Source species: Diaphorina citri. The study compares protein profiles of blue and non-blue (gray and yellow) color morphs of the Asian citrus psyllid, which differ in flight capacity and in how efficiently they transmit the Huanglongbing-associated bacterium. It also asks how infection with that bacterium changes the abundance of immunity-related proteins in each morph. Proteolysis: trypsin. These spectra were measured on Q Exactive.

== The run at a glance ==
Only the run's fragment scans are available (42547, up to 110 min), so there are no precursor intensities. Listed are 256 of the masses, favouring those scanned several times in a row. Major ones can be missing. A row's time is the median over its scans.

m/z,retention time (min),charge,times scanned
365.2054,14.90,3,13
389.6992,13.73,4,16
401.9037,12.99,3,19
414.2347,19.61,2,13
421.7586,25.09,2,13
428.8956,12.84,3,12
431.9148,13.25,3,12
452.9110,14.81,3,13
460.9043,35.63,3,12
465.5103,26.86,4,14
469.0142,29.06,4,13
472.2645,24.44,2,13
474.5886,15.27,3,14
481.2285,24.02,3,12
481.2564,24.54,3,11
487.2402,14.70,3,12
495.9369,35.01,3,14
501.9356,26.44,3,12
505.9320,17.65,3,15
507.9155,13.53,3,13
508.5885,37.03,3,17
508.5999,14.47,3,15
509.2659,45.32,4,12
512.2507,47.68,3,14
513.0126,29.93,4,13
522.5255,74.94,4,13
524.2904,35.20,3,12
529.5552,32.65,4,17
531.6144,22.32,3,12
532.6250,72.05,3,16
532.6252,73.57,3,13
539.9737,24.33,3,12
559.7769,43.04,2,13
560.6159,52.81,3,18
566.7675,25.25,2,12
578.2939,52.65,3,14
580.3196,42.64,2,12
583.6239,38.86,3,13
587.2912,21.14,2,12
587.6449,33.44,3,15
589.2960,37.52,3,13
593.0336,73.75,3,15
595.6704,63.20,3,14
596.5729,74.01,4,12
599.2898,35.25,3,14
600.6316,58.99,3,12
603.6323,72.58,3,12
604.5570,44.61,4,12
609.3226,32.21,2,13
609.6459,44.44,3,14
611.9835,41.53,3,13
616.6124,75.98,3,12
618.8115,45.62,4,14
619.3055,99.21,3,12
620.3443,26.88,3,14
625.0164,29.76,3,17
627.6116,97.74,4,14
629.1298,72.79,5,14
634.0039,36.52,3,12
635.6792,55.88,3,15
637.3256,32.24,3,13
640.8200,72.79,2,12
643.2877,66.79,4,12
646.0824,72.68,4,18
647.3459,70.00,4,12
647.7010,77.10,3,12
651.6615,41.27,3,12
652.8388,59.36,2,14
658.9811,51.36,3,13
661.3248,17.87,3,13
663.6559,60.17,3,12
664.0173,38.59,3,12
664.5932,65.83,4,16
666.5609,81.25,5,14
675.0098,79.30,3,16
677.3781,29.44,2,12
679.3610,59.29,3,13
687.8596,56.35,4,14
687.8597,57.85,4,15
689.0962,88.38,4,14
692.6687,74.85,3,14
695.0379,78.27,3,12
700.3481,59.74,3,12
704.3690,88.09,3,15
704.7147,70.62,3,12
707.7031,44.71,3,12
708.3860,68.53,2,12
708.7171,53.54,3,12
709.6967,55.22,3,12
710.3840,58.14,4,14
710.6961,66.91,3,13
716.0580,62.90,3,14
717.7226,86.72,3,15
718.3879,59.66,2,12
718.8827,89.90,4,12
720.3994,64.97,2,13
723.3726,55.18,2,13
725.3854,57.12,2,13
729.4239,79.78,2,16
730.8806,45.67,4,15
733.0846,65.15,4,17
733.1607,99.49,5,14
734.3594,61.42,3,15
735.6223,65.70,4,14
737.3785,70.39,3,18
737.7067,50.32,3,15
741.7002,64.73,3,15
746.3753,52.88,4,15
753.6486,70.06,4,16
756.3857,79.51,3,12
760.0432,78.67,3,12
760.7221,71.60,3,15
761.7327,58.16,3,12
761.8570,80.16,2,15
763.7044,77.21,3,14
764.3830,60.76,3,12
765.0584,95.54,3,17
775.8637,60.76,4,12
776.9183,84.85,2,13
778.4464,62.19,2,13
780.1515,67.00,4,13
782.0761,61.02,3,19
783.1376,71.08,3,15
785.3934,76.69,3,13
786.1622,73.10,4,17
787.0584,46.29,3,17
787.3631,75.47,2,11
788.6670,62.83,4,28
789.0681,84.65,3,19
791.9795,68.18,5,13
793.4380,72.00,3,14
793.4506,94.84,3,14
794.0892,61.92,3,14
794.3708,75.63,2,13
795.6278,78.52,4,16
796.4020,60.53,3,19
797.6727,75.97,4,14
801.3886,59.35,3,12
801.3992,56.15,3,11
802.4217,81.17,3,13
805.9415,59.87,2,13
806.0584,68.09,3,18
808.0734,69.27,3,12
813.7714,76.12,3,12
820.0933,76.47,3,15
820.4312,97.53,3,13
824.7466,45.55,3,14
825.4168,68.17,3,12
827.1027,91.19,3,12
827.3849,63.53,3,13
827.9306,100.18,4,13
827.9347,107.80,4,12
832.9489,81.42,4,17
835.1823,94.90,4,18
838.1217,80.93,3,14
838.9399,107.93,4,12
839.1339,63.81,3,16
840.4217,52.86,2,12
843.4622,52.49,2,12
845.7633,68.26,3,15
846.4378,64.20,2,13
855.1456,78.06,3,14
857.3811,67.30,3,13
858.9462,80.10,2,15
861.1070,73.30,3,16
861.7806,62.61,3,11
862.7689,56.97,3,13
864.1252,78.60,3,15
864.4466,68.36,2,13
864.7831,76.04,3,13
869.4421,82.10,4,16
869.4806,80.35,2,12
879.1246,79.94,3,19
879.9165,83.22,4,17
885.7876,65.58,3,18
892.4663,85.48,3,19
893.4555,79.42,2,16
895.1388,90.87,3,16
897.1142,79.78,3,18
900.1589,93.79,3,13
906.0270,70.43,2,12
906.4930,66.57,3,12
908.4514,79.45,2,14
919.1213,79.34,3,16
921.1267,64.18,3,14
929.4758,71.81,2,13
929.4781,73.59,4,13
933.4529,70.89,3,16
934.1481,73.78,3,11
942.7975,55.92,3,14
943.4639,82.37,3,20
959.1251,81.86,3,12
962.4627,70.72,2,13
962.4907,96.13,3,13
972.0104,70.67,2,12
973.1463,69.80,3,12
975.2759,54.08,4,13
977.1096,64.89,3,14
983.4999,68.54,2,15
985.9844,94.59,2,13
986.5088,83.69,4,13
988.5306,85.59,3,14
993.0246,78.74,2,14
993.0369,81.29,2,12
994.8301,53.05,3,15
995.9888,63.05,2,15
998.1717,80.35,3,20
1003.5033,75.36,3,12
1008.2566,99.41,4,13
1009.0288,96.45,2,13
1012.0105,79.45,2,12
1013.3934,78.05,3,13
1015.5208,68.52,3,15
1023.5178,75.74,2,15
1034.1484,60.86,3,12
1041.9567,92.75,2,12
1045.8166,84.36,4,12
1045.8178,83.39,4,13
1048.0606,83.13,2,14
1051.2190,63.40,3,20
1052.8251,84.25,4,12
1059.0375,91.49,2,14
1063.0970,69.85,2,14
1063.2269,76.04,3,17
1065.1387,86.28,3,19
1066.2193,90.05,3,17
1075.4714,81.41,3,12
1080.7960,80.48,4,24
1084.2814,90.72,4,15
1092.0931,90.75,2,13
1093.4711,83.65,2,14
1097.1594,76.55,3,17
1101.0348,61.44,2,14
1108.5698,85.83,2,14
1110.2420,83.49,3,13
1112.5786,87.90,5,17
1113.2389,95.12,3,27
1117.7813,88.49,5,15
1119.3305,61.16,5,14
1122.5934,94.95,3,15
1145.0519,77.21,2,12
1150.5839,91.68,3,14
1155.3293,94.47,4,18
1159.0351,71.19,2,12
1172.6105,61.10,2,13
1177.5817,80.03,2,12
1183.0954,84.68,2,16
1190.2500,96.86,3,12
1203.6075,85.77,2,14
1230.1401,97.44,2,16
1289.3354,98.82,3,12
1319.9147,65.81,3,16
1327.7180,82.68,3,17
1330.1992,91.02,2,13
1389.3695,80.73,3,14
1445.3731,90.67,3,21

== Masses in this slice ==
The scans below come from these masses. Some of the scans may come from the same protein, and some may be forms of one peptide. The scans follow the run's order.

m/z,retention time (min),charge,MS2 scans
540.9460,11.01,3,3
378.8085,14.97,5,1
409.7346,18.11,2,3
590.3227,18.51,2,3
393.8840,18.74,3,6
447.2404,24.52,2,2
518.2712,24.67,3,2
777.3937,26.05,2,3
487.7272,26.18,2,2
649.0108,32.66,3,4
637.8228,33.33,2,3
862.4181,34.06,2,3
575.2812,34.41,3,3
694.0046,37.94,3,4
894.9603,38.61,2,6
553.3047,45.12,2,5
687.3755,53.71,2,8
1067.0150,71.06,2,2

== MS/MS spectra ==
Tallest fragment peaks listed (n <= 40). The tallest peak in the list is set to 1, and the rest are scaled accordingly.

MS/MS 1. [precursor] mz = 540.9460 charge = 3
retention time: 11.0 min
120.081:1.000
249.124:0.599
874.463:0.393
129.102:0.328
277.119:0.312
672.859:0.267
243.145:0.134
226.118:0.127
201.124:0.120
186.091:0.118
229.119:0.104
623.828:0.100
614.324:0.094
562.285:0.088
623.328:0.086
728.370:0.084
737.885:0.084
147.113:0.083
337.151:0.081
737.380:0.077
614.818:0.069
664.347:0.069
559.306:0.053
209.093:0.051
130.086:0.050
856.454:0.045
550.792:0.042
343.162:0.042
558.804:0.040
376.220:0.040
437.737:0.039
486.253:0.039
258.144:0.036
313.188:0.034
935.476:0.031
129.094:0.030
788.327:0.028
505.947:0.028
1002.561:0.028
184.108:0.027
Assignment: FEVENKPSKGETQK
Estimated probability: 99%
Identified fragments:
120.081,imm. F
249.124,a2
874.463,y8
129.102,y1-H2O
277.119,b2
672.859,y12++
243.145,internal NK
201.124,internal EV-CO
229.119,internal EV
623.828,y11++ M+1
614.324,y11-H2O++
562.285,y5
623.328,y11++
728.370,y13-H2O++
737.885,y13++ M+1
147.113,y1
737.380,y13++
614.818,y11-NH3++
664.347,y12-NH3++
559.306,y10++ M+1
130.086,y1-NH3
856.454,y8-H2O
343.162,internal VEN
558.804,y10++
376.220,y3
437.737,y8++
258.144,y2-NH3
313.188,internal KPS
1002.561,y9

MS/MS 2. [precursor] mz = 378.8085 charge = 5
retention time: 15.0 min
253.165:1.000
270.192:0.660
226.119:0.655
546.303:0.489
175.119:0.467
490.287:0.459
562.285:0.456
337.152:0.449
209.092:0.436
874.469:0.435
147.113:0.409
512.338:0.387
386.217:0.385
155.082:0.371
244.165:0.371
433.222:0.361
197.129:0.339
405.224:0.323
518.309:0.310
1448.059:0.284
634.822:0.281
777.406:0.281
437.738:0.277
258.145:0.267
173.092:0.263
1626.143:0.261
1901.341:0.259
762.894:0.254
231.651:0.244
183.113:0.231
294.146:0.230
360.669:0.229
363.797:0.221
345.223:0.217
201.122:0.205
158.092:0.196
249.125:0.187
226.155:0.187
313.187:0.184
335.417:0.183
Compared with scan 1, this peptide measures about 269.19 Da heavier. Recurring here: scan 1's y1, y5, y8 and y8++. Shifted by that mass: scan 1's b2 to 546.303 (b4 here).
Assignment: IRFEVENKPSKGETQK
Estimated probability: 90%
Identified fragments:
253.165,b2-NH3
270.192,b2
546.303,b4
562.285,y5
874.469,y8
147.113,y1
433.222,internal RFE
518.309,a4
777.406,y7
437.738,y8++
258.145,y2-NH3
313.187,internal KPS

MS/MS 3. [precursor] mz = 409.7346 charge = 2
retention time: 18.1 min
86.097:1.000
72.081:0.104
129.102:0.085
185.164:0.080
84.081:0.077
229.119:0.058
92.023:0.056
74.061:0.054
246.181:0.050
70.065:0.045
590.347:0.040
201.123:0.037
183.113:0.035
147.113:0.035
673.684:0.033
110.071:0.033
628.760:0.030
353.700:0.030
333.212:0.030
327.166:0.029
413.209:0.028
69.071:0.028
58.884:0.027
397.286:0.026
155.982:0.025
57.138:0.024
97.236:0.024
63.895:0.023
Assignment: IDGSLSVK
Estimated probability: 55%
Identified fragments:
86.097,imm. L/I
72.081,imm. V
129.102,y1-H2O
84.081,imm. K-NH3
229.119,b2
246.181,y2
590.347,y6
201.123,a2
147.113,y1
333.212,y3

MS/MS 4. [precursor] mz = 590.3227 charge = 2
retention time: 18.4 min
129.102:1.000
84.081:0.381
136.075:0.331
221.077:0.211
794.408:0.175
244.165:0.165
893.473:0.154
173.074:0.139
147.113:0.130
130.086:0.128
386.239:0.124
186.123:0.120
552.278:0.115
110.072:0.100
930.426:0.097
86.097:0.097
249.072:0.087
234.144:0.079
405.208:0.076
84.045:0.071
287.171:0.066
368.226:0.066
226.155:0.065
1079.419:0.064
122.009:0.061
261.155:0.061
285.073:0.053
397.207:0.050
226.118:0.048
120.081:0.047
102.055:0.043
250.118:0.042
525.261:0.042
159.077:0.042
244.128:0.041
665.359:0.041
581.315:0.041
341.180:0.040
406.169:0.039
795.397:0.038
Assignment: TGKVEIFGSNK
Estimated probability: 99%
Identified fragments:
129.102,y1-H2O
84.081,imm. K-NH3
794.408,y7
893.473,y8
147.113,y1
130.086,y1-NH3
386.239,b4
552.278,y5
86.097,imm. L/I
405.208,y4
84.045,imm. E-H2O
287.171,b3
368.226,b4-H2O
261.155,y2
120.081,imm. F
102.055,imm. E
159.077,b2
244.128,y2-NH3
665.359,y6
581.315,precursor-H2O++
406.169,internal FGSN

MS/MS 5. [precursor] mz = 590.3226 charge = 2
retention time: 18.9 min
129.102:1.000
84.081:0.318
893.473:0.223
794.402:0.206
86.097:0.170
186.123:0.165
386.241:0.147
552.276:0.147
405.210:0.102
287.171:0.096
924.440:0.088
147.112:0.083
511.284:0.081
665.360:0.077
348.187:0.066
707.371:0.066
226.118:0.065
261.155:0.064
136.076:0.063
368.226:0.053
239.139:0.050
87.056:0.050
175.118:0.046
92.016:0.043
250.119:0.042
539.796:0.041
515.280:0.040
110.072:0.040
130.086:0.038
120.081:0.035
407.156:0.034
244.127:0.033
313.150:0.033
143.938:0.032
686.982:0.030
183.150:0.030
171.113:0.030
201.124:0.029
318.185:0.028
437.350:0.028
Same precursor as scan 4. The peaks in common include scan 4's b4, y1, y2, y4, y5, y6, y7 and y8.
Assignment: TGKVEIFGSNK
Estimated probability: 99%
Identified fragments:
129.102,y1-H2O
84.081,imm. K-NH3
893.473,y8
794.402,y7
86.097,imm. L/I
186.123,internal GK
386.241,b4
552.276,y5
405.210,y4
287.171,b3
147.112,y1
511.284,y9++
665.360,y6
348.187,y3
261.155,y2
368.226,b4-H2O
87.056,imm. N
539.796,y10++
515.280,b5
130.086,y1-NH3
120.081,imm. F
244.127,y2-NH3

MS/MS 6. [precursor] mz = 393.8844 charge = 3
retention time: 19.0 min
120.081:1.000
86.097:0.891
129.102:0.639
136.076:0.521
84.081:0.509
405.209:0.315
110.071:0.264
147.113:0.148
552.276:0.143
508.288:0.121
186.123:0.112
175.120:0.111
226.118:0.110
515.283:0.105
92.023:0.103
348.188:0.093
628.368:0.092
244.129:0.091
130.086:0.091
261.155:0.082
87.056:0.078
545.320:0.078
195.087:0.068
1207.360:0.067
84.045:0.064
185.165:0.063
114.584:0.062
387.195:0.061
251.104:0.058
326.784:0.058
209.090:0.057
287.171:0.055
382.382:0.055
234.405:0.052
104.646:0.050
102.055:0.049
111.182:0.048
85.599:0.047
The same neutral mass as scan 4, in a different charge state. The peaks in common include that scan's b3, y1, y2, y4 and y5.
Assignment: TGKVEIFGSNK
Estimated probability: 99%
Identified fragments:
120.081,imm. F
86.097,imm. L/I
129.102,y1-H2O
84.081,imm. K-NH3
405.209,y4
147.113,y1
552.276,y5
186.123,internal GK
515.283,b5
348.188,y3
628.368,b6
244.129,y2-NH3
130.086,y1-NH3
261.155,y2
87.056,imm. N
84.045,imm. E-H2O
387.195,y4-H2O
287.171,b3
102.055,imm. E

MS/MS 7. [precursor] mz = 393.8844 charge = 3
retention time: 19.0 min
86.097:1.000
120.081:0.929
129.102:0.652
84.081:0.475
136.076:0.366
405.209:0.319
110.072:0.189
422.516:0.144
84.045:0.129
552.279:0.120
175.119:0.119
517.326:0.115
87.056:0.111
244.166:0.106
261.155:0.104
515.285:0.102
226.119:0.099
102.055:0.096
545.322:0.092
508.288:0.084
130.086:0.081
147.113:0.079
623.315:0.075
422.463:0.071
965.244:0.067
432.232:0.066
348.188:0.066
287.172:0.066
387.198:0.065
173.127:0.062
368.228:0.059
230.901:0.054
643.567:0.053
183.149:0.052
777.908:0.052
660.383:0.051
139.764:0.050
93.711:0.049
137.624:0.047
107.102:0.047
The same precursor as scan 6 and at about the same time. The peaks in common include scan 6's b3, b5, y1, y2, y3, y4 and y5.
Assignment: TGKVEIFGSNK
Estimated probability: 99%
Identified fragments:
86.097,imm. L/I
120.081,imm. F
129.102,y1-H2O
84.081,imm. K-NH3
405.209,y4
84.045,imm. E-H2O
552.279,y5
87.056,imm. N
261.155,y2
515.285,b5
102.055,imm. E
130.086,y1-NH3
147.113,y1
348.188,y3
287.172,b3
387.198,y4-H2O
368.228,b4-H2O

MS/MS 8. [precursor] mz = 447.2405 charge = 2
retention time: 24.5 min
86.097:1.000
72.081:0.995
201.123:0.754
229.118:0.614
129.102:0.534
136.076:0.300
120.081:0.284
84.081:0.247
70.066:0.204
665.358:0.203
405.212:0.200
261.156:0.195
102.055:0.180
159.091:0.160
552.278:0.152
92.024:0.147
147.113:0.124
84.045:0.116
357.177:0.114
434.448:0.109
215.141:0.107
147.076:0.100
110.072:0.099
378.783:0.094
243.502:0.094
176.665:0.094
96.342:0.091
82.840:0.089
Compared with scan 5, this peptide measures about 286.16 Da lighter. Shared peaks include scan 5's y1, y2, y4, y5 and y6. Shifted by that mass: scan 5's b5 to 229.118 (b2 here).
Assignment: VEIFGSNK
Estimated probability: 99%
Identified fragments:
86.097,imm. L/I
72.081,imm. V
201.123,a2
229.118,b2
129.102,y1-H2O
120.081,imm. F
84.081,imm. K-NH3
665.358,y6
405.212,y4
261.156,y2
102.055,imm. E
552.278,y5
147.113,y1
84.045,imm. E-H2O

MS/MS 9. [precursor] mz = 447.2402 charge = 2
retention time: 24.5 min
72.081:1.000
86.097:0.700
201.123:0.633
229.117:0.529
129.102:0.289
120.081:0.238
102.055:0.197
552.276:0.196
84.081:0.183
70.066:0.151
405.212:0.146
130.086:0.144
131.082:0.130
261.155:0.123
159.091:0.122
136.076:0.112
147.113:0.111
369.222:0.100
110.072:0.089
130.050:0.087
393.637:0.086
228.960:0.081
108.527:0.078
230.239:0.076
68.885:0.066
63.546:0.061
The same precursor as scan 8 and at about the same time. The peaks in common include scan 8's b2, y1, y2, y4 and y5.
Assignment: VEIFGSNK
Estimated probability: 99%
Identified fragments:
72.081,imm. V
86.097,imm. L/I
201.123,a2
229.117,b2
129.102,y1-H2O
120.081,imm. F
102.055,imm. E
552.276,y5
84.081,imm. K-NH3
405.212,y4
130.086,y1-NH3
261.155,y2
147.113,y1

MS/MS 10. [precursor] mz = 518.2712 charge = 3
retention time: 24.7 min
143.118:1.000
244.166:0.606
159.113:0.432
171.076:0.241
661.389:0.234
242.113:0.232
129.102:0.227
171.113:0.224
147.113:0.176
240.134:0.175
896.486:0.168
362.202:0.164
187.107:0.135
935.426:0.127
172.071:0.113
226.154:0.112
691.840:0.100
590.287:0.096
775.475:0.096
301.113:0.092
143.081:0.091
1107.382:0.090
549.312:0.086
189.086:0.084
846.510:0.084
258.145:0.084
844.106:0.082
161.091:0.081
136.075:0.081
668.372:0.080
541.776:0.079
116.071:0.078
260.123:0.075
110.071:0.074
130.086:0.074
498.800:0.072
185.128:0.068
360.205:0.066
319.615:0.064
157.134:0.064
Assignment: GISVNGEVETHSVPK
Estimated probability: 99%
Identified fragments:
143.118,a2
244.166,y2
159.113,internal SV-CO
129.102,y1-H2O
171.113,b2
147.113,y1
240.134,b3-H2O
896.486,y8
187.107,internal SV
172.071,internal NG
226.154,y2-H2O
590.287,y11-NH3++
301.113,internal NGE
549.312,y5-H2O
258.145,b3
668.372,y6
541.776,y10++
110.071,imm. H
130.086,y1-NH3

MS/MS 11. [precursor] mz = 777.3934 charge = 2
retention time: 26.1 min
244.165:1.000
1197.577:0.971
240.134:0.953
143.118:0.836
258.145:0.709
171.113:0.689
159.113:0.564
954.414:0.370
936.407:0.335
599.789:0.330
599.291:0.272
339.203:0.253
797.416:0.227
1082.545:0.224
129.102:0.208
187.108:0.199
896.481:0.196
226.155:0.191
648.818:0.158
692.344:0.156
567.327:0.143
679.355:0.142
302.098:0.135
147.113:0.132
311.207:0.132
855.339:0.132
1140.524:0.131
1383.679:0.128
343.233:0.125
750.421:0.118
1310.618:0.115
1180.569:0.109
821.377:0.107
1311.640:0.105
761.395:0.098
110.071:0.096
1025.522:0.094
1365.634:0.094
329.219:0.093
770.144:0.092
Compared with scan 10, this peptide measures about 0.98 Da heavier. Shared peaks include scan 10's b2, b3, y1, y2 and y8.
Assignment: GISVN[+0.9840]GEVETHSVPK
Estimated probability: 99%
Identified fragments:
244.165,y2
1197.577,y11
240.134,b3-H2O
143.118,a2
258.145,b3
171.113,b2
159.113,internal SV-CO
599.789,y11++ M+1
599.291,y11++
339.203,b4-H2O
797.416,y7
1082.545,y10
129.102,y1-H2O
187.108,internal SV
896.481,y8
226.155,y2-H2O
648.818,y12++
692.344,y13++
567.327,y5
302.098,internal N[+0.9840]GE
147.113,y1
1383.679,y13
343.233,y3
1310.618,b13
110.071,imm. H
1025.522,y9

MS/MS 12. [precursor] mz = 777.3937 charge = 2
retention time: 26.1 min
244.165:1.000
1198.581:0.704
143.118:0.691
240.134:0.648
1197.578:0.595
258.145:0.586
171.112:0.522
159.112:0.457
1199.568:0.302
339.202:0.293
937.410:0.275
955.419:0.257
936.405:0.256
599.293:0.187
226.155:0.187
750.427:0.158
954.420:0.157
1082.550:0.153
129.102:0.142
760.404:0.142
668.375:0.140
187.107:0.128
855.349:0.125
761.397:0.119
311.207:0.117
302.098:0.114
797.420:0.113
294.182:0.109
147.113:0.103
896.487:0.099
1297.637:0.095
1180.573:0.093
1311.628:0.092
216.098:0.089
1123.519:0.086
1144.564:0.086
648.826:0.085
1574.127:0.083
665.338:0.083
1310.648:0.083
Same precursor as scan 11 and at about the same time. Shared peaks include scan 11's y1, y2, y7, y8, y10, y11, y11++ and y12++.
Assignment: GISVN[+0.9840]GEVETHSVPK
Estimated probability: 99%
Identified fragments:
244.165,y2
1198.581,y11 M+1
143.118,a2
240.134,b3-H2O
1197.578,y11
258.145,b3
171.112,b2
159.112,internal SV-CO
339.202,b4-H2O
599.293,y11++
226.155,y2-H2O
1082.550,y10
129.102,y1-H2O
668.375,y6
187.107,internal SV
302.098,internal N[+0.9840]GE
797.420,y7
147.113,y1
896.487,y8
648.826,y12++

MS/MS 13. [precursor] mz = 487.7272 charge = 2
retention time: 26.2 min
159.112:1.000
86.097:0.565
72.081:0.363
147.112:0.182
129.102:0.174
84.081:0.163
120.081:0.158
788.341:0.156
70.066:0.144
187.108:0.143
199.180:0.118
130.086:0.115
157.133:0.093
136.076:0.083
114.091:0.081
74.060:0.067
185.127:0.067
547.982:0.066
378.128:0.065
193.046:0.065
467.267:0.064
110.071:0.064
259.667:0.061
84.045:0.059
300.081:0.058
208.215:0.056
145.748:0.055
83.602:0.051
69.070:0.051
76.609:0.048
Assignment: SVDDFTYK
Estimated probability: 80%
Identified fragments:
159.112,a2
72.081,imm. V
147.112,y1
129.102,y1-H2O
84.081,imm. K-NH3
120.081,imm. F
788.341,y6
187.108,b2
130.086,y1-NH3
136.076,imm. Y
74.060,imm. T
378.128,internal DDF

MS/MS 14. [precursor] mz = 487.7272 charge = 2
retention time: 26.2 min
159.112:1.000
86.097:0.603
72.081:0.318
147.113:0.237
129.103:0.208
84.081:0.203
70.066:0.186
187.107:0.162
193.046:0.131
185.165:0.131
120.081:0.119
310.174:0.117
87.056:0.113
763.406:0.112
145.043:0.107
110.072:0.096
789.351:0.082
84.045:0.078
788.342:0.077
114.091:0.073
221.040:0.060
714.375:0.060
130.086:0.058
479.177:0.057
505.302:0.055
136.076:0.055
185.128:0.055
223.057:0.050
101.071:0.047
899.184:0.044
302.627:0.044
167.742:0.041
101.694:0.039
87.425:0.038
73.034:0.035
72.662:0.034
Assignment: SVDDFTYK
Estimated probability: 90%
Identified fragments:
159.112,a2
72.081,imm. V
147.113,y1
129.103,y1-H2O
84.081,imm. K-NH3
187.107,b2
120.081,imm. F
310.174,y2
788.342,y6
130.086,y1-NH3
479.177,internal DDFT
136.076,imm. Y

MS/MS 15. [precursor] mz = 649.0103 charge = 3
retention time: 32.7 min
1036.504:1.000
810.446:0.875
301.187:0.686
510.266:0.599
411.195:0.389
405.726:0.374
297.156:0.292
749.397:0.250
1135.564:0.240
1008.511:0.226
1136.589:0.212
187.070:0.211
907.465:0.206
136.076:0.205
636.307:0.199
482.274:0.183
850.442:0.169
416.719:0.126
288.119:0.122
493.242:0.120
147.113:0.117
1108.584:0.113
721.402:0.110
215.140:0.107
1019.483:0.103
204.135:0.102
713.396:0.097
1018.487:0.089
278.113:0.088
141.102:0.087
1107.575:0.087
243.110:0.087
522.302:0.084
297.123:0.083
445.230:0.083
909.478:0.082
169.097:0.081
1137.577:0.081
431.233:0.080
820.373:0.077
Assignment: RTFSGSLTGEVPAQNVPGK
Estimated probability: 99%
Identified fragments:
1036.504,b10
810.446,y8
301.187,y3
510.266,internal PAQNV
405.726,y8++
297.156,internal PAQ
749.397,b7
1135.564,b11
1008.511,a10
187.070,internal GE
907.465,b9
636.307,b6
850.442,b8
416.719,b8-H2O++
288.119,internal TGE
147.113,y1
1108.584,a11 M+1
721.402,a7
215.140,internal LT
1019.483,b10-NH3
204.135,y2
713.396,y7
1018.487,b10-H2O
141.102,internal PA-CO
1107.575,a11
243.110,internal QN
445.230,b9-H2O++
169.097,internal PA

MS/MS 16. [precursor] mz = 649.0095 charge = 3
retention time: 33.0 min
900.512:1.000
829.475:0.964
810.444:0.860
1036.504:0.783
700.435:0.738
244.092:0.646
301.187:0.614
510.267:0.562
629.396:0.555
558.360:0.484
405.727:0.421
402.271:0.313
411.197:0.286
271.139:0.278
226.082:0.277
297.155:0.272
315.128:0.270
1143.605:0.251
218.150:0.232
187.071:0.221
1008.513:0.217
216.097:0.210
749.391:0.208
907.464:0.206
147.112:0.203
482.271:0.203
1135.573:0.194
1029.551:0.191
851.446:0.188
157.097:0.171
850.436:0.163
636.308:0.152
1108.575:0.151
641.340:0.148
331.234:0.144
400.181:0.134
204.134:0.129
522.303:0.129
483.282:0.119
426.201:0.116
Same precursor as scan 15 and at about the same time. Shared peaks include that scan's b9, b10, b11, y1, y2, y3, y8 and y8++.
Assignment: RTFSGSLTGEVPAQNVPGK
Estimated probability: 99%
Identified fragments:
810.444,y8
1036.504,b10
301.187,y3
510.267,internal PAQNV
405.727,y8++
411.197,internal PAQN
297.155,internal PAQ
1008.513,a10
749.391,b7
907.464,b9
147.112,y1
1135.573,b11
850.436,b8
636.308,b6
204.134,y2

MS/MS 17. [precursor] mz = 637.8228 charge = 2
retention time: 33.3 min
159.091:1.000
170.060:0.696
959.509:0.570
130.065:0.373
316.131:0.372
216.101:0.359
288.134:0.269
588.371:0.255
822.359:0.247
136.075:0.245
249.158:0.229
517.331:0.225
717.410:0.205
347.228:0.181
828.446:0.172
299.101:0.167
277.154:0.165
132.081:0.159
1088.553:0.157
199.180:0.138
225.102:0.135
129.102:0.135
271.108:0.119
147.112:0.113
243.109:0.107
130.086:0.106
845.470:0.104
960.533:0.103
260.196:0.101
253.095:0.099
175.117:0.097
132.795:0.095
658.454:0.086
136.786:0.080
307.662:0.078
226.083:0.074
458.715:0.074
Assignment: WENQEAGLSIK
Estimated probability: 99%
Identified fragments:
159.091,imm. W
959.509,y9
316.131,b2
288.134,a2
588.371,y6
517.331,y5
717.410,y7
347.228,y3
828.446,y8-NH3
1088.553,y10
129.102,y1-H2O
147.112,y1
243.109,internal NQ
130.086,y1-NH3
845.470,y8
260.196,y2

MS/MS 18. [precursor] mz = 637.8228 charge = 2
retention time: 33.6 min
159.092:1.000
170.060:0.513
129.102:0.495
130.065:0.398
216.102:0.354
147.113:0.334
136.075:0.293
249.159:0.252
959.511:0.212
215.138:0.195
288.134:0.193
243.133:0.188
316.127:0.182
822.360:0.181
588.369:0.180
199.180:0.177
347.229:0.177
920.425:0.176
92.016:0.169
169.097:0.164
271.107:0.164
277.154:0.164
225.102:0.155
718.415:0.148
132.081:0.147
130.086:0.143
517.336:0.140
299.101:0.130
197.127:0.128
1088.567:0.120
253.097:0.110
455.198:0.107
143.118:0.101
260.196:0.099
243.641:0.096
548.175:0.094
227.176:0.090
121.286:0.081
Same precursor as scan 17 and at about the same time. Shared peaks include scan 17's b2, y1, y2, y3, y5, y6, y9 and y10.
Assignment: WENQEAGLSIK
Estimated probability: 99%
Identified fragments:
159.092,imm. W
129.102,y1-H2O
147.113,y1
959.511,y9
288.134,a2
316.127,b2
588.369,y6
347.229,y3
130.086,y1-NH3
517.336,y5
1088.567,y10
260.196,y2

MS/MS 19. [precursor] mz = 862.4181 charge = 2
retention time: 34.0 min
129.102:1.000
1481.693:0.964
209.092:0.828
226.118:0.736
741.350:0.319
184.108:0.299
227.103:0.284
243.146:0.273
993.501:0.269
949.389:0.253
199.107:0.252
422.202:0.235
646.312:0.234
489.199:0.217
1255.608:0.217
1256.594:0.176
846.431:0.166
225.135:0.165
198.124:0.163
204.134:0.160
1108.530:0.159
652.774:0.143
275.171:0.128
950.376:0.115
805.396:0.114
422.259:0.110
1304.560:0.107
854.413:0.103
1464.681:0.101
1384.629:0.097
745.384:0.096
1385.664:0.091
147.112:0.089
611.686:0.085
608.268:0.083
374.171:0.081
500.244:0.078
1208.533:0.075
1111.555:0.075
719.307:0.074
Assignment: NKPEFDFTVEQNAGK
Estimated probability: 99%
Identified fragments:
129.102,y1-H2O
1481.693,y13
209.092,internal PE-H2O
226.118,b2-NH3
741.350,y13++
227.103,internal PE
243.146,b2
993.501,y9
199.107,internal PE-CO
646.312,y6
489.199,internal PEFD
1255.608,y11
846.431,y8
225.135,b2-H2O
204.134,y2
1108.530,y10
275.171,y3
805.396,y14++
1384.629,y12
745.384,y7
147.112,y1
374.171,internal PEF
500.244,y5-NH3

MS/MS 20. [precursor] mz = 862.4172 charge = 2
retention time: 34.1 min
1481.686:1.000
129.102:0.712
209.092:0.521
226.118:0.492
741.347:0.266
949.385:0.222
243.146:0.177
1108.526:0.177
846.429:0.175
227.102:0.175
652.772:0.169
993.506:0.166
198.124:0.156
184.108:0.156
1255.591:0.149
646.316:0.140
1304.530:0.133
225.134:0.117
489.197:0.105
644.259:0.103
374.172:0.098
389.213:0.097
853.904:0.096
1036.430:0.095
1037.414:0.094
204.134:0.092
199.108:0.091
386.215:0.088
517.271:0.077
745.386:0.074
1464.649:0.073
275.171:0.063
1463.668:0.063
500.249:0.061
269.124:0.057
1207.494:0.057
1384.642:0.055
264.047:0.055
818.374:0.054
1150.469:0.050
The same precursor as scan 19 and at about the same time. The peaks in common include that scan's y7, y8, y9, y10, y11, y12, y13 and y13++.
Assignment: NKPEFDFTVEQNAGK
Estimated probability: 99%
Identified fragments:
1481.686,y13
129.102,y1-H2O
209.092,internal PE-H2O
226.118,b2-NH3
741.347,y13++
243.146,b2
1108.526,y10
846.429,y8
227.102,internal PE
993.506,y9
1255.591,y11
646.316,y6
225.134,b2-H2O
489.197,internal PEFD
374.172,internal PEF
389.213,y4
853.904,precursor-NH3++
204.134,y2
199.108,internal PE-CO
517.271,y5
745.386,y7
1464.649,y13-NH3
275.171,y3
1463.668,y13-H2O
500.249,y5-NH3
1384.642,y12

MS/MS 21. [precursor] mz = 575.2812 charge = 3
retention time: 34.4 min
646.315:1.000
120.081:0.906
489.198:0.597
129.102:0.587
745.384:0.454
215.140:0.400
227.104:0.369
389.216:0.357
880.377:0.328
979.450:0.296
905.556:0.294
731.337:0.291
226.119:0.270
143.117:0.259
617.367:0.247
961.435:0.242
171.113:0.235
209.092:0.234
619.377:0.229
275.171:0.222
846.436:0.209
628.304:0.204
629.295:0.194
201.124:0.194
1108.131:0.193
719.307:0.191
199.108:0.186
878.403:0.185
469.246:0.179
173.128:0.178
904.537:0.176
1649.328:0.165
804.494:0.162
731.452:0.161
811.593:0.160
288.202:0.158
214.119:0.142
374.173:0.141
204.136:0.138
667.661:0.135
Same neutral mass as scan 19, in a different charge state and at about the same time. Shared peaks include that scan's y2, y3, y6, y7 and y8.
Assignment: NKPEFDFTVEQNAGK
Estimated probability: 99%
Identified fragments:
646.315,y6
120.081,imm. F
489.198,internal PEFD
129.102,y1-H2O
745.384,y7
227.104,internal PE
389.216,y4
979.450,b8
731.337,b6
226.119,b2-NH3
961.435,b8-H2O
209.092,internal PE-H2O
275.171,y3
846.436,y8
628.304,y11++
629.295,y6-NH3
201.124,internal TV
199.108,internal PE-CO
878.403,b7
469.246,b4
173.128,internal TV-CO
374.173,internal PEF
204.136,y2

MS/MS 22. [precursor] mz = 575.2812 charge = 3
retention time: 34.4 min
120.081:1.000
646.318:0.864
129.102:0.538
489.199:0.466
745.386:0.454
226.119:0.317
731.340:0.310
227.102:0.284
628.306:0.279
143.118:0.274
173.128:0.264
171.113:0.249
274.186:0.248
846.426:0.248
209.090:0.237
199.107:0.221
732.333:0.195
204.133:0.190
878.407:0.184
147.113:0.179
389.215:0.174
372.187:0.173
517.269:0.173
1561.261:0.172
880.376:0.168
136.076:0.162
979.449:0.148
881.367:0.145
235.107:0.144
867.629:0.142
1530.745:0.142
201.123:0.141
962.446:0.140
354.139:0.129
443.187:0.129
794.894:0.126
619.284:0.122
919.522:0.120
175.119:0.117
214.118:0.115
The same precursor as scan 21 and at about the same time. Recurring here: that scan's b7, b8, y2, y4, y6, y7, y8 and y11++.
Assignment: NKPEFDFTVEQNAGK
Estimated probability: 99%
Identified fragments:
120.081,imm. F
646.318,y6
129.102,y1-H2O
489.199,internal PEFD
745.386,y7
226.119,b2-NH3
731.340,b6
227.102,internal PE
628.306,y11++
173.128,internal TV-CO
846.426,y8
209.090,internal PE-H2O
199.107,internal PE-CO
732.333,y13-H2O++
204.133,y2
878.407,b7
147.113,y1
389.215,y4
372.187,y4-NH3
517.269,y5
979.449,b8
201.123,internal TV
443.187,internal EQNA

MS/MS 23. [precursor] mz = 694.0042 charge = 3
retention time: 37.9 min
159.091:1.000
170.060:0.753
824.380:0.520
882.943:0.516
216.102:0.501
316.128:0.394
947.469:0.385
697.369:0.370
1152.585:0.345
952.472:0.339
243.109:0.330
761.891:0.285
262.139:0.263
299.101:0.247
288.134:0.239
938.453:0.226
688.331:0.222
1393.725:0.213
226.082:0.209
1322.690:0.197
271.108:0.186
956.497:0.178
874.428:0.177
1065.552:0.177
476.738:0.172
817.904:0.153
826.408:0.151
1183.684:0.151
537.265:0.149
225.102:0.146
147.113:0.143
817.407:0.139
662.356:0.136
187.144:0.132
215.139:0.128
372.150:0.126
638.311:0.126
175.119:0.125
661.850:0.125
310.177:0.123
Relative to scan 17, the neutral mass is about 805.36 Da heavier. The peaks in common include scan 17's b2 and y1. Shifted by that mass: that scan's y2 to 1065.552 (y9 here), y3 to 1152.585 (y10 here), y5 to 1322.690 (y12 here), y6 to 1393.725 (y13 here).
Assignment: WENQEAGLSIKGETFQDK
Estimated probability: 99%
Identified fragments:
159.091,imm. W
824.380,y7
882.943,y16++
316.128,b2
947.469,y17++
697.369,y13++
1152.585,y10
952.472,y8
243.109,internal NQ
761.891,y14++
262.139,y2
288.134,a2
938.453,y17-H2O++
688.331,precursor-NH3+++
1393.725,y13
1322.690,y12
874.428,y16-NH3++
1065.552,y9
476.738,y8++
817.904,y15-NH3++ M+1
537.265,y4
147.113,y1
817.407,y15-NH3++
662.356,y12++ M+1
372.150,internal ENQ
638.311,y5
661.850,y12++

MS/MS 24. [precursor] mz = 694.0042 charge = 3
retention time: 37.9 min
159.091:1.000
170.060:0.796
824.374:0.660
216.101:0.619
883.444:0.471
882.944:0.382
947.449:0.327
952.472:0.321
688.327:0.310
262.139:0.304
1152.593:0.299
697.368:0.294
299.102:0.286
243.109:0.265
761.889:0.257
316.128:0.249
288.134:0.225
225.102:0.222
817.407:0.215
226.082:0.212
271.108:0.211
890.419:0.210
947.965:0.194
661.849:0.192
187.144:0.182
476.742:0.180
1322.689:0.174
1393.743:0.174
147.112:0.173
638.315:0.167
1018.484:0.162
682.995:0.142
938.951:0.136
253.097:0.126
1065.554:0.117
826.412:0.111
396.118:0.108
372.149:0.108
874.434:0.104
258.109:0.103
Same precursor as scan 23 and at about the same time. The peaks in common include that scan's y9, y10, y12, y12++, y13, y13++, y14++ and y16++.
Assignment: WENQEAGLSIKGETFQDK
Estimated probability: 99%
Identified fragments:
159.091,imm. W
824.374,y7
883.444,y16++ M+1
882.944,y16++
952.472,y8
688.327,precursor-NH3+++
262.139,y2
1152.593,y10
697.368,y13++
243.109,internal NQ
761.889,y14++
316.128,b2
288.134,a2
817.407,y15-NH3++
661.849,y12++
476.742,y8++
1322.689,y12
1393.743,y13
147.112,y1
638.315,y5
938.951,y17-NH3++
1065.554,y9
372.149,internal ENQ
874.434,y16-NH3++
258.109,internal QE

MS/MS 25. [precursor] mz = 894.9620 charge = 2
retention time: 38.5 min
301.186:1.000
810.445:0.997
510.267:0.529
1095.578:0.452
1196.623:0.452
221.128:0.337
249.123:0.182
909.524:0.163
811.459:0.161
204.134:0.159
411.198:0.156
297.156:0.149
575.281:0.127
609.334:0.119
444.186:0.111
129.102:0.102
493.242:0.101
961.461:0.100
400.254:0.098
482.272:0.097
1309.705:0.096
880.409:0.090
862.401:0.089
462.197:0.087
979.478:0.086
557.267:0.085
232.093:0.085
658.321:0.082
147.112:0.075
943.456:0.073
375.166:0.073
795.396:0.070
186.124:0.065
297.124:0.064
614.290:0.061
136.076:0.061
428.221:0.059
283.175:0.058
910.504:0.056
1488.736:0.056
Relative to scan 16, this peptide measures about 156.10 Da lighter. Shared peaks include that scan's y1, y2, y3 and y8. Moved by the same mass: that scan's b10 to 880.409 (b9 here), b11 to 979.478 (b10 here).
Assignment: TFSGSLTGEVPAQNVPGK
Estimated probability: 99%
Identified fragments:
301.186,y3
810.445,y8
510.267,internal PAQNV
1095.578,y11
1196.623,y12
221.128,a2
249.123,b2
909.524,y9
204.134,y2
411.198,internal PAQN
297.156,internal PAQ
575.281,b6-H2O
129.102,y1-H2O
961.461,b10-H2O
400.254,y4
1309.705,y13
880.409,b9
862.401,b9-H2O
462.197,b5-H2O
979.478,b10
232.093,internal SGS
147.112,y1
375.166,b4-H2O
186.124,y2-H2O
283.175,y3-H2O
1488.736,b15

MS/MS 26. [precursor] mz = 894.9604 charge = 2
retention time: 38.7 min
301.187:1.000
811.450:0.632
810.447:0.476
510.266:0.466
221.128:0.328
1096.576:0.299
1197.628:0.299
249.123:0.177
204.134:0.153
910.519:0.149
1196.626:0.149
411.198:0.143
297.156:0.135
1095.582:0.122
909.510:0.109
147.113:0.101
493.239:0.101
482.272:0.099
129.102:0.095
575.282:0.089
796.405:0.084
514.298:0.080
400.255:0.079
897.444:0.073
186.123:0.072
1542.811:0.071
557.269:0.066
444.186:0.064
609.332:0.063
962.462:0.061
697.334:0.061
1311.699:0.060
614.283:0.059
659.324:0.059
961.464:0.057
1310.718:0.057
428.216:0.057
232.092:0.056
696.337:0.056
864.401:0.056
The same precursor as scan 25 and at about the same time. The peaks in common include scan 25's y1, y2, y3, y4, y8, y9, y11 and y12.
Assignment: TFSGSLTGEVPAQNVPGK
Estimated probability: 99%
Identified fragments:
301.187,y3
810.447,y8
510.266,internal PAQNV
221.128,a2
249.123,b2
204.134,y2
1196.626,y12
411.198,internal PAQN
297.156,internal PAQ
1095.582,y11
909.510,y9
147.113,y1
129.102,y1-H2O
575.282,b6-H2O
514.298,y5
400.255,y4
186.123,y2-H2O
962.462,b10-H2O M+1
961.464,b10-H2O
232.092,internal SGS

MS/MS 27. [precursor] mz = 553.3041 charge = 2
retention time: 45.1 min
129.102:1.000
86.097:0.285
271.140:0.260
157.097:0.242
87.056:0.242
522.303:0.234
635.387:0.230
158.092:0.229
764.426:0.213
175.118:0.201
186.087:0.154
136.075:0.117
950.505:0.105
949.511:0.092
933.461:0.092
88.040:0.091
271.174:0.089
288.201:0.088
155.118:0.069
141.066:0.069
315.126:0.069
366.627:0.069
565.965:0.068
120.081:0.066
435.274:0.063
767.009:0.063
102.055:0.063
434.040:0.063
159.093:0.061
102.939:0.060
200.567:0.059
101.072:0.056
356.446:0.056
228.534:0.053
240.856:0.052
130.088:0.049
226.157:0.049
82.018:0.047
Assignment: GVNAELSFIR
Estimated probability: 99%
Identified fragments:
129.102,a2
86.097,imm. L/I
271.140,b3
157.097,b2
87.056,imm. N
522.303,y4
635.387,y5
158.092,y1-NH3
764.426,y6
175.118,y1
186.087,internal NA
949.511,y8
271.174,y2-NH3
288.201,y2
120.081,imm. F
435.274,y3
102.055,imm. E

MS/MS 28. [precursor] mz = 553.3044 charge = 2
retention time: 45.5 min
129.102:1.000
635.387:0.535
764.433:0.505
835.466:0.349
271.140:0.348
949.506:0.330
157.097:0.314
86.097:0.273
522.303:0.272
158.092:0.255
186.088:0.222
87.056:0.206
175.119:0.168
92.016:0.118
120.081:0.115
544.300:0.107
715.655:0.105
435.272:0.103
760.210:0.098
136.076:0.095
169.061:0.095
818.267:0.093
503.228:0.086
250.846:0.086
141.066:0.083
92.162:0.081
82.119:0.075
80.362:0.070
The same precursor as scan 27 and at about the same time. The peaks in common include scan 27's b2, b3, y1, y3, y4, y5, y6 and y8.
Assignment: GVNAELSFIR
Estimated probability: 99%
Identified fragments:
129.102,a2
635.387,y5
764.433,y6
835.466,y7
271.140,b3
949.506,y8
157.097,b2
86.097,imm. L/I
522.303,y4
158.092,y1-NH3
186.088,internal NA
87.056,imm. N
175.119,y1
120.081,imm. F
544.300,precursor-H2O++
435.272,y3

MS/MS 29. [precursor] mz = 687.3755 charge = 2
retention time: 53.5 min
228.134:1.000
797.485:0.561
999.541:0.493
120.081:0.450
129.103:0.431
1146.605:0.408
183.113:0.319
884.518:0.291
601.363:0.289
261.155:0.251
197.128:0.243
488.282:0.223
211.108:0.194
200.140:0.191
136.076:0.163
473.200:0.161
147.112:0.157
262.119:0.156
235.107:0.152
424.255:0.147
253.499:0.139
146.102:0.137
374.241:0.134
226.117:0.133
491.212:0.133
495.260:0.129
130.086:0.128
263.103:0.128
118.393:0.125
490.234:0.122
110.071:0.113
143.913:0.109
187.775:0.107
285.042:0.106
Assignment: LNFDSPVLNLNK
Estimated probability: 99%
Identified fragments:
228.134,b2
797.485,y7
999.541,y9
120.081,imm. F
129.103,y1-H2O
1146.605,y10
884.518,y8
601.363,y5
261.155,y2
197.128,internal PV
488.282,y4
211.108,b2-NH3
200.140,a2
473.200,b4-NH3
147.112,y1
262.119,internal NF
235.107,internal FD-CO
424.255,internal PVLN
374.241,y3
130.086,y1-NH3
263.103,internal FD
490.234,b4

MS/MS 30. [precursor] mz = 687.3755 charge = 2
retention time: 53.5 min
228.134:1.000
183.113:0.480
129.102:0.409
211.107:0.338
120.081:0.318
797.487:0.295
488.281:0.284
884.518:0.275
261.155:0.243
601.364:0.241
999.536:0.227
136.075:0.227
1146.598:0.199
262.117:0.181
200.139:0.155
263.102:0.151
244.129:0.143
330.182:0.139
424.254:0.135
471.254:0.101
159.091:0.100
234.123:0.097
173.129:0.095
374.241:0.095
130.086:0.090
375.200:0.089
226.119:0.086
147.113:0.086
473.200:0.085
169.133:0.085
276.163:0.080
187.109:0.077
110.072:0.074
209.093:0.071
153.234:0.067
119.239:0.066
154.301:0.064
The same precursor as scan 29 and at about the same time. The peaks in common include that scan's y2, y3, y4, y5, y7, y8, y9 and y10.
Assignment: LNFDSPVLNLNK
Estimated probability: 99%
Identified fragments:
228.134,b2
129.102,y1-H2O
211.107,b2-NH3
120.081,imm. F
797.487,y7
488.281,y4
884.518,y8
261.155,y2
601.364,y5
999.536,y9
1146.598,y10
262.117,internal NF
200.139,a2
263.102,internal FD
244.129,y2-NH3
424.254,internal PVLN
471.254,y4-NH3
234.123,internal NF-CO
374.241,y3
130.086,y1-NH3
375.200,b3
147.113,y1
473.200,b4-NH3

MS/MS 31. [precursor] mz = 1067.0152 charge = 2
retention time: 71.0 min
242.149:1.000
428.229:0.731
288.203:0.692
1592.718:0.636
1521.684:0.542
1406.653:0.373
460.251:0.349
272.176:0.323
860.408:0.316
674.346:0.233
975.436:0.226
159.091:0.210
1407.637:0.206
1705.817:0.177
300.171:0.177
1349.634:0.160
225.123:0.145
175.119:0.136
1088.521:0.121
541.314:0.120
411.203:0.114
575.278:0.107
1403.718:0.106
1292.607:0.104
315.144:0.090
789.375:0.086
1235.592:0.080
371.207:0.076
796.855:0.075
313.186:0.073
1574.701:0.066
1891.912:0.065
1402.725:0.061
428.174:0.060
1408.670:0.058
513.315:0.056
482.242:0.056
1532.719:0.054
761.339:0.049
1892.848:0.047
Assignment: LQWIAN[+0.9840]GGGFIDADVDGDLR
Estimated probability: 98%
Identified fragments:
242.149,b2
428.229,b3
288.203,y2
1592.718,y16
1521.684,y15
1406.653,y14
460.251,y4
272.176,internal WI-CO
860.408,y8
674.346,y6
975.436,y9
159.091,imm. W
300.171,internal WI
1349.634,y13
225.123,b2-NH3
175.119,y1
1088.521,y10
541.314,b4
411.203,b3-NH3
575.278,y5
1292.607,y12
315.144,internal QW
789.375,y7
1235.592,y11
371.207,internal WIA
796.855,y16++
1574.701,y16-H2O
513.315,a4
761.339,y15++

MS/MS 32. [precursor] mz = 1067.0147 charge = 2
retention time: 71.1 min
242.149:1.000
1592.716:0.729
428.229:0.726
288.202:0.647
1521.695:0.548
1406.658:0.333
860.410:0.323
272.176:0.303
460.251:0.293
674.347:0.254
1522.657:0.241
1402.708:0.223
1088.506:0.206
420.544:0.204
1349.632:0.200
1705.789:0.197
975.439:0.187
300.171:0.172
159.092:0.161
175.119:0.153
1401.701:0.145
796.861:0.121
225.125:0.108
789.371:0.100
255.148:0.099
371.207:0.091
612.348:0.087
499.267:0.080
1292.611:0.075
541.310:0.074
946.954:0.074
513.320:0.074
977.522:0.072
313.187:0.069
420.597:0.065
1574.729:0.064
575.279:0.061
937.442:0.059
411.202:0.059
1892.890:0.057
The same precursor as scan 31 and at about the same time. Shared peaks include scan 31's y8, y9, y12, y13, y14, y15, y16 and y16++.
Assignment: LQWIAN[+0.9840]GGGFIDADVDGDLR
Estimated probability: 99%
Identified fragments:
242.149,b2
1592.716,y16
428.229,b3
288.202,y2
1521.695,y15
1406.658,y14
860.410,y8
272.176,internal WI-CO
460.251,y4
674.347,y6
1349.632,y13
1705.789,y17
975.439,y9
300.171,internal WI
159.092,imm. W
175.119,y1
796.861,y16++
225.125,b2-NH3
789.371,y7
371.207,internal WIA
612.348,b5
499.267,internal QWIA
1292.611,y12
541.310,b4
513.320,a4
575.279,y5
937.442,y18-H2O++
411.202,b3-NH3

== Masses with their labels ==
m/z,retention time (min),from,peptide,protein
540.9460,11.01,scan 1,FEVENKPSKGETQK,LOW QUALITY PROTEIN: apolipophorins-like (A0A3Q0IJI9)
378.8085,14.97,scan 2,IRFEVENKPSKGETQK,LOW QUALITY PROTEIN: apolipophorins-like (A0A3Q0IJI9)
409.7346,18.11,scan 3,IDGSLSVK (uncertain),"LOW QUALITY PROTEIN: apolipophorins-like (A0A3Q0IJI9), if the peptide is right"
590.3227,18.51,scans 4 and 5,TGKVEIFGSNK,LOW QUALITY PROTEIN: apolipophorins-like (A0A3Q0IJI9)
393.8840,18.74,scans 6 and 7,TGKVEIFGSNK,LOW QUALITY PROTEIN: apolipophorins-like (A0A3Q0IJI9)
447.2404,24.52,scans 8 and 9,VEIFGSNK,LOW QUALITY PROTEIN: apolipophorins-like (A0A3Q0IJI9)
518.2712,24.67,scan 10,GISVNGEVETHSVPK,LOW QUALITY PROTEIN: apolipophorins-like (A0A3Q0IJI9)
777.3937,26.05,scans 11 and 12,GISVN[+0.9840]GEVETHSVPK,LOW QUALITY PROTEIN: apolipophorins-like (A0A3Q0IJI9)
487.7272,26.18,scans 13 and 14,SVDDFTYK,LOW QUALITY PROTEIN: apolipophorins-like (A0A3Q0IJI9)
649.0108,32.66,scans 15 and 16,RTFSGSLTGEVPAQNVPGK,LOW QUALITY PROTEIN: apolipophorins-like (A0A3Q0IJI9)
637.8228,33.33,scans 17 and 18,WENQEAGLSIK,LOW QUALITY PROTEIN: apolipophorins-like (A0A3Q0IJI9)
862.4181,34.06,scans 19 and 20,NKPEFDFTVEQNAGK,LOW QUALITY PROTEIN: apolipophorins-like (A0A3Q0IJI9)
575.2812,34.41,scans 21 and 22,NKPEFDFTVEQNAGK,LOW QUALITY PROTEIN: apolipophorins-like (A0A3Q0IJI9)
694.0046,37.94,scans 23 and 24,WENQEAGLSIKGETFQDK,LOW QUALITY PROTEIN: apolipophorins-like (A0A3Q0IJI9)
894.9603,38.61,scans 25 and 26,TFSGSLTGEVPAQNVPGK,LOW QUALITY PROTEIN: apolipophorins-like (A0A3Q0IJI9)
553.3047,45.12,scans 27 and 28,GVNAELSFIR,LOW QUALITY PROTEIN: apolipophorins-like (A0A3Q0IJI9)
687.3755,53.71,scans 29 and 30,LNFDSPVLNLNK,LOW QUALITY PROTEIN: apolipophorins-like (A0A3Q0IJI9)
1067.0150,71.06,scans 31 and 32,LQWIAN[+0.9840]GGGFIDADVDGDLR,LOW QUALITY PROTEIN: apolipophorins-like (A0A3Q0IJI9)

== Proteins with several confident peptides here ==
- Scans 1, 2, 4, 5, 6, 7, 8, 9, 10, 11, 12, 14, 15, 16, 17, 18, 19, 20, 21, 22, 23, 24, 25, 26, 27, 28, 29, 30, 31 and 32: 14 peptides of LOW QUALITY PROTEIN: apolipophorins-like (LOC103505251, A0A3Q0IJI9). These scans cover residues 1441-1474, 1483-1500, 1514-1524, 1531-1540, 1611-1625 and 1646-1701 of its 3116 residues. Scans 3 and 13 may belong here too.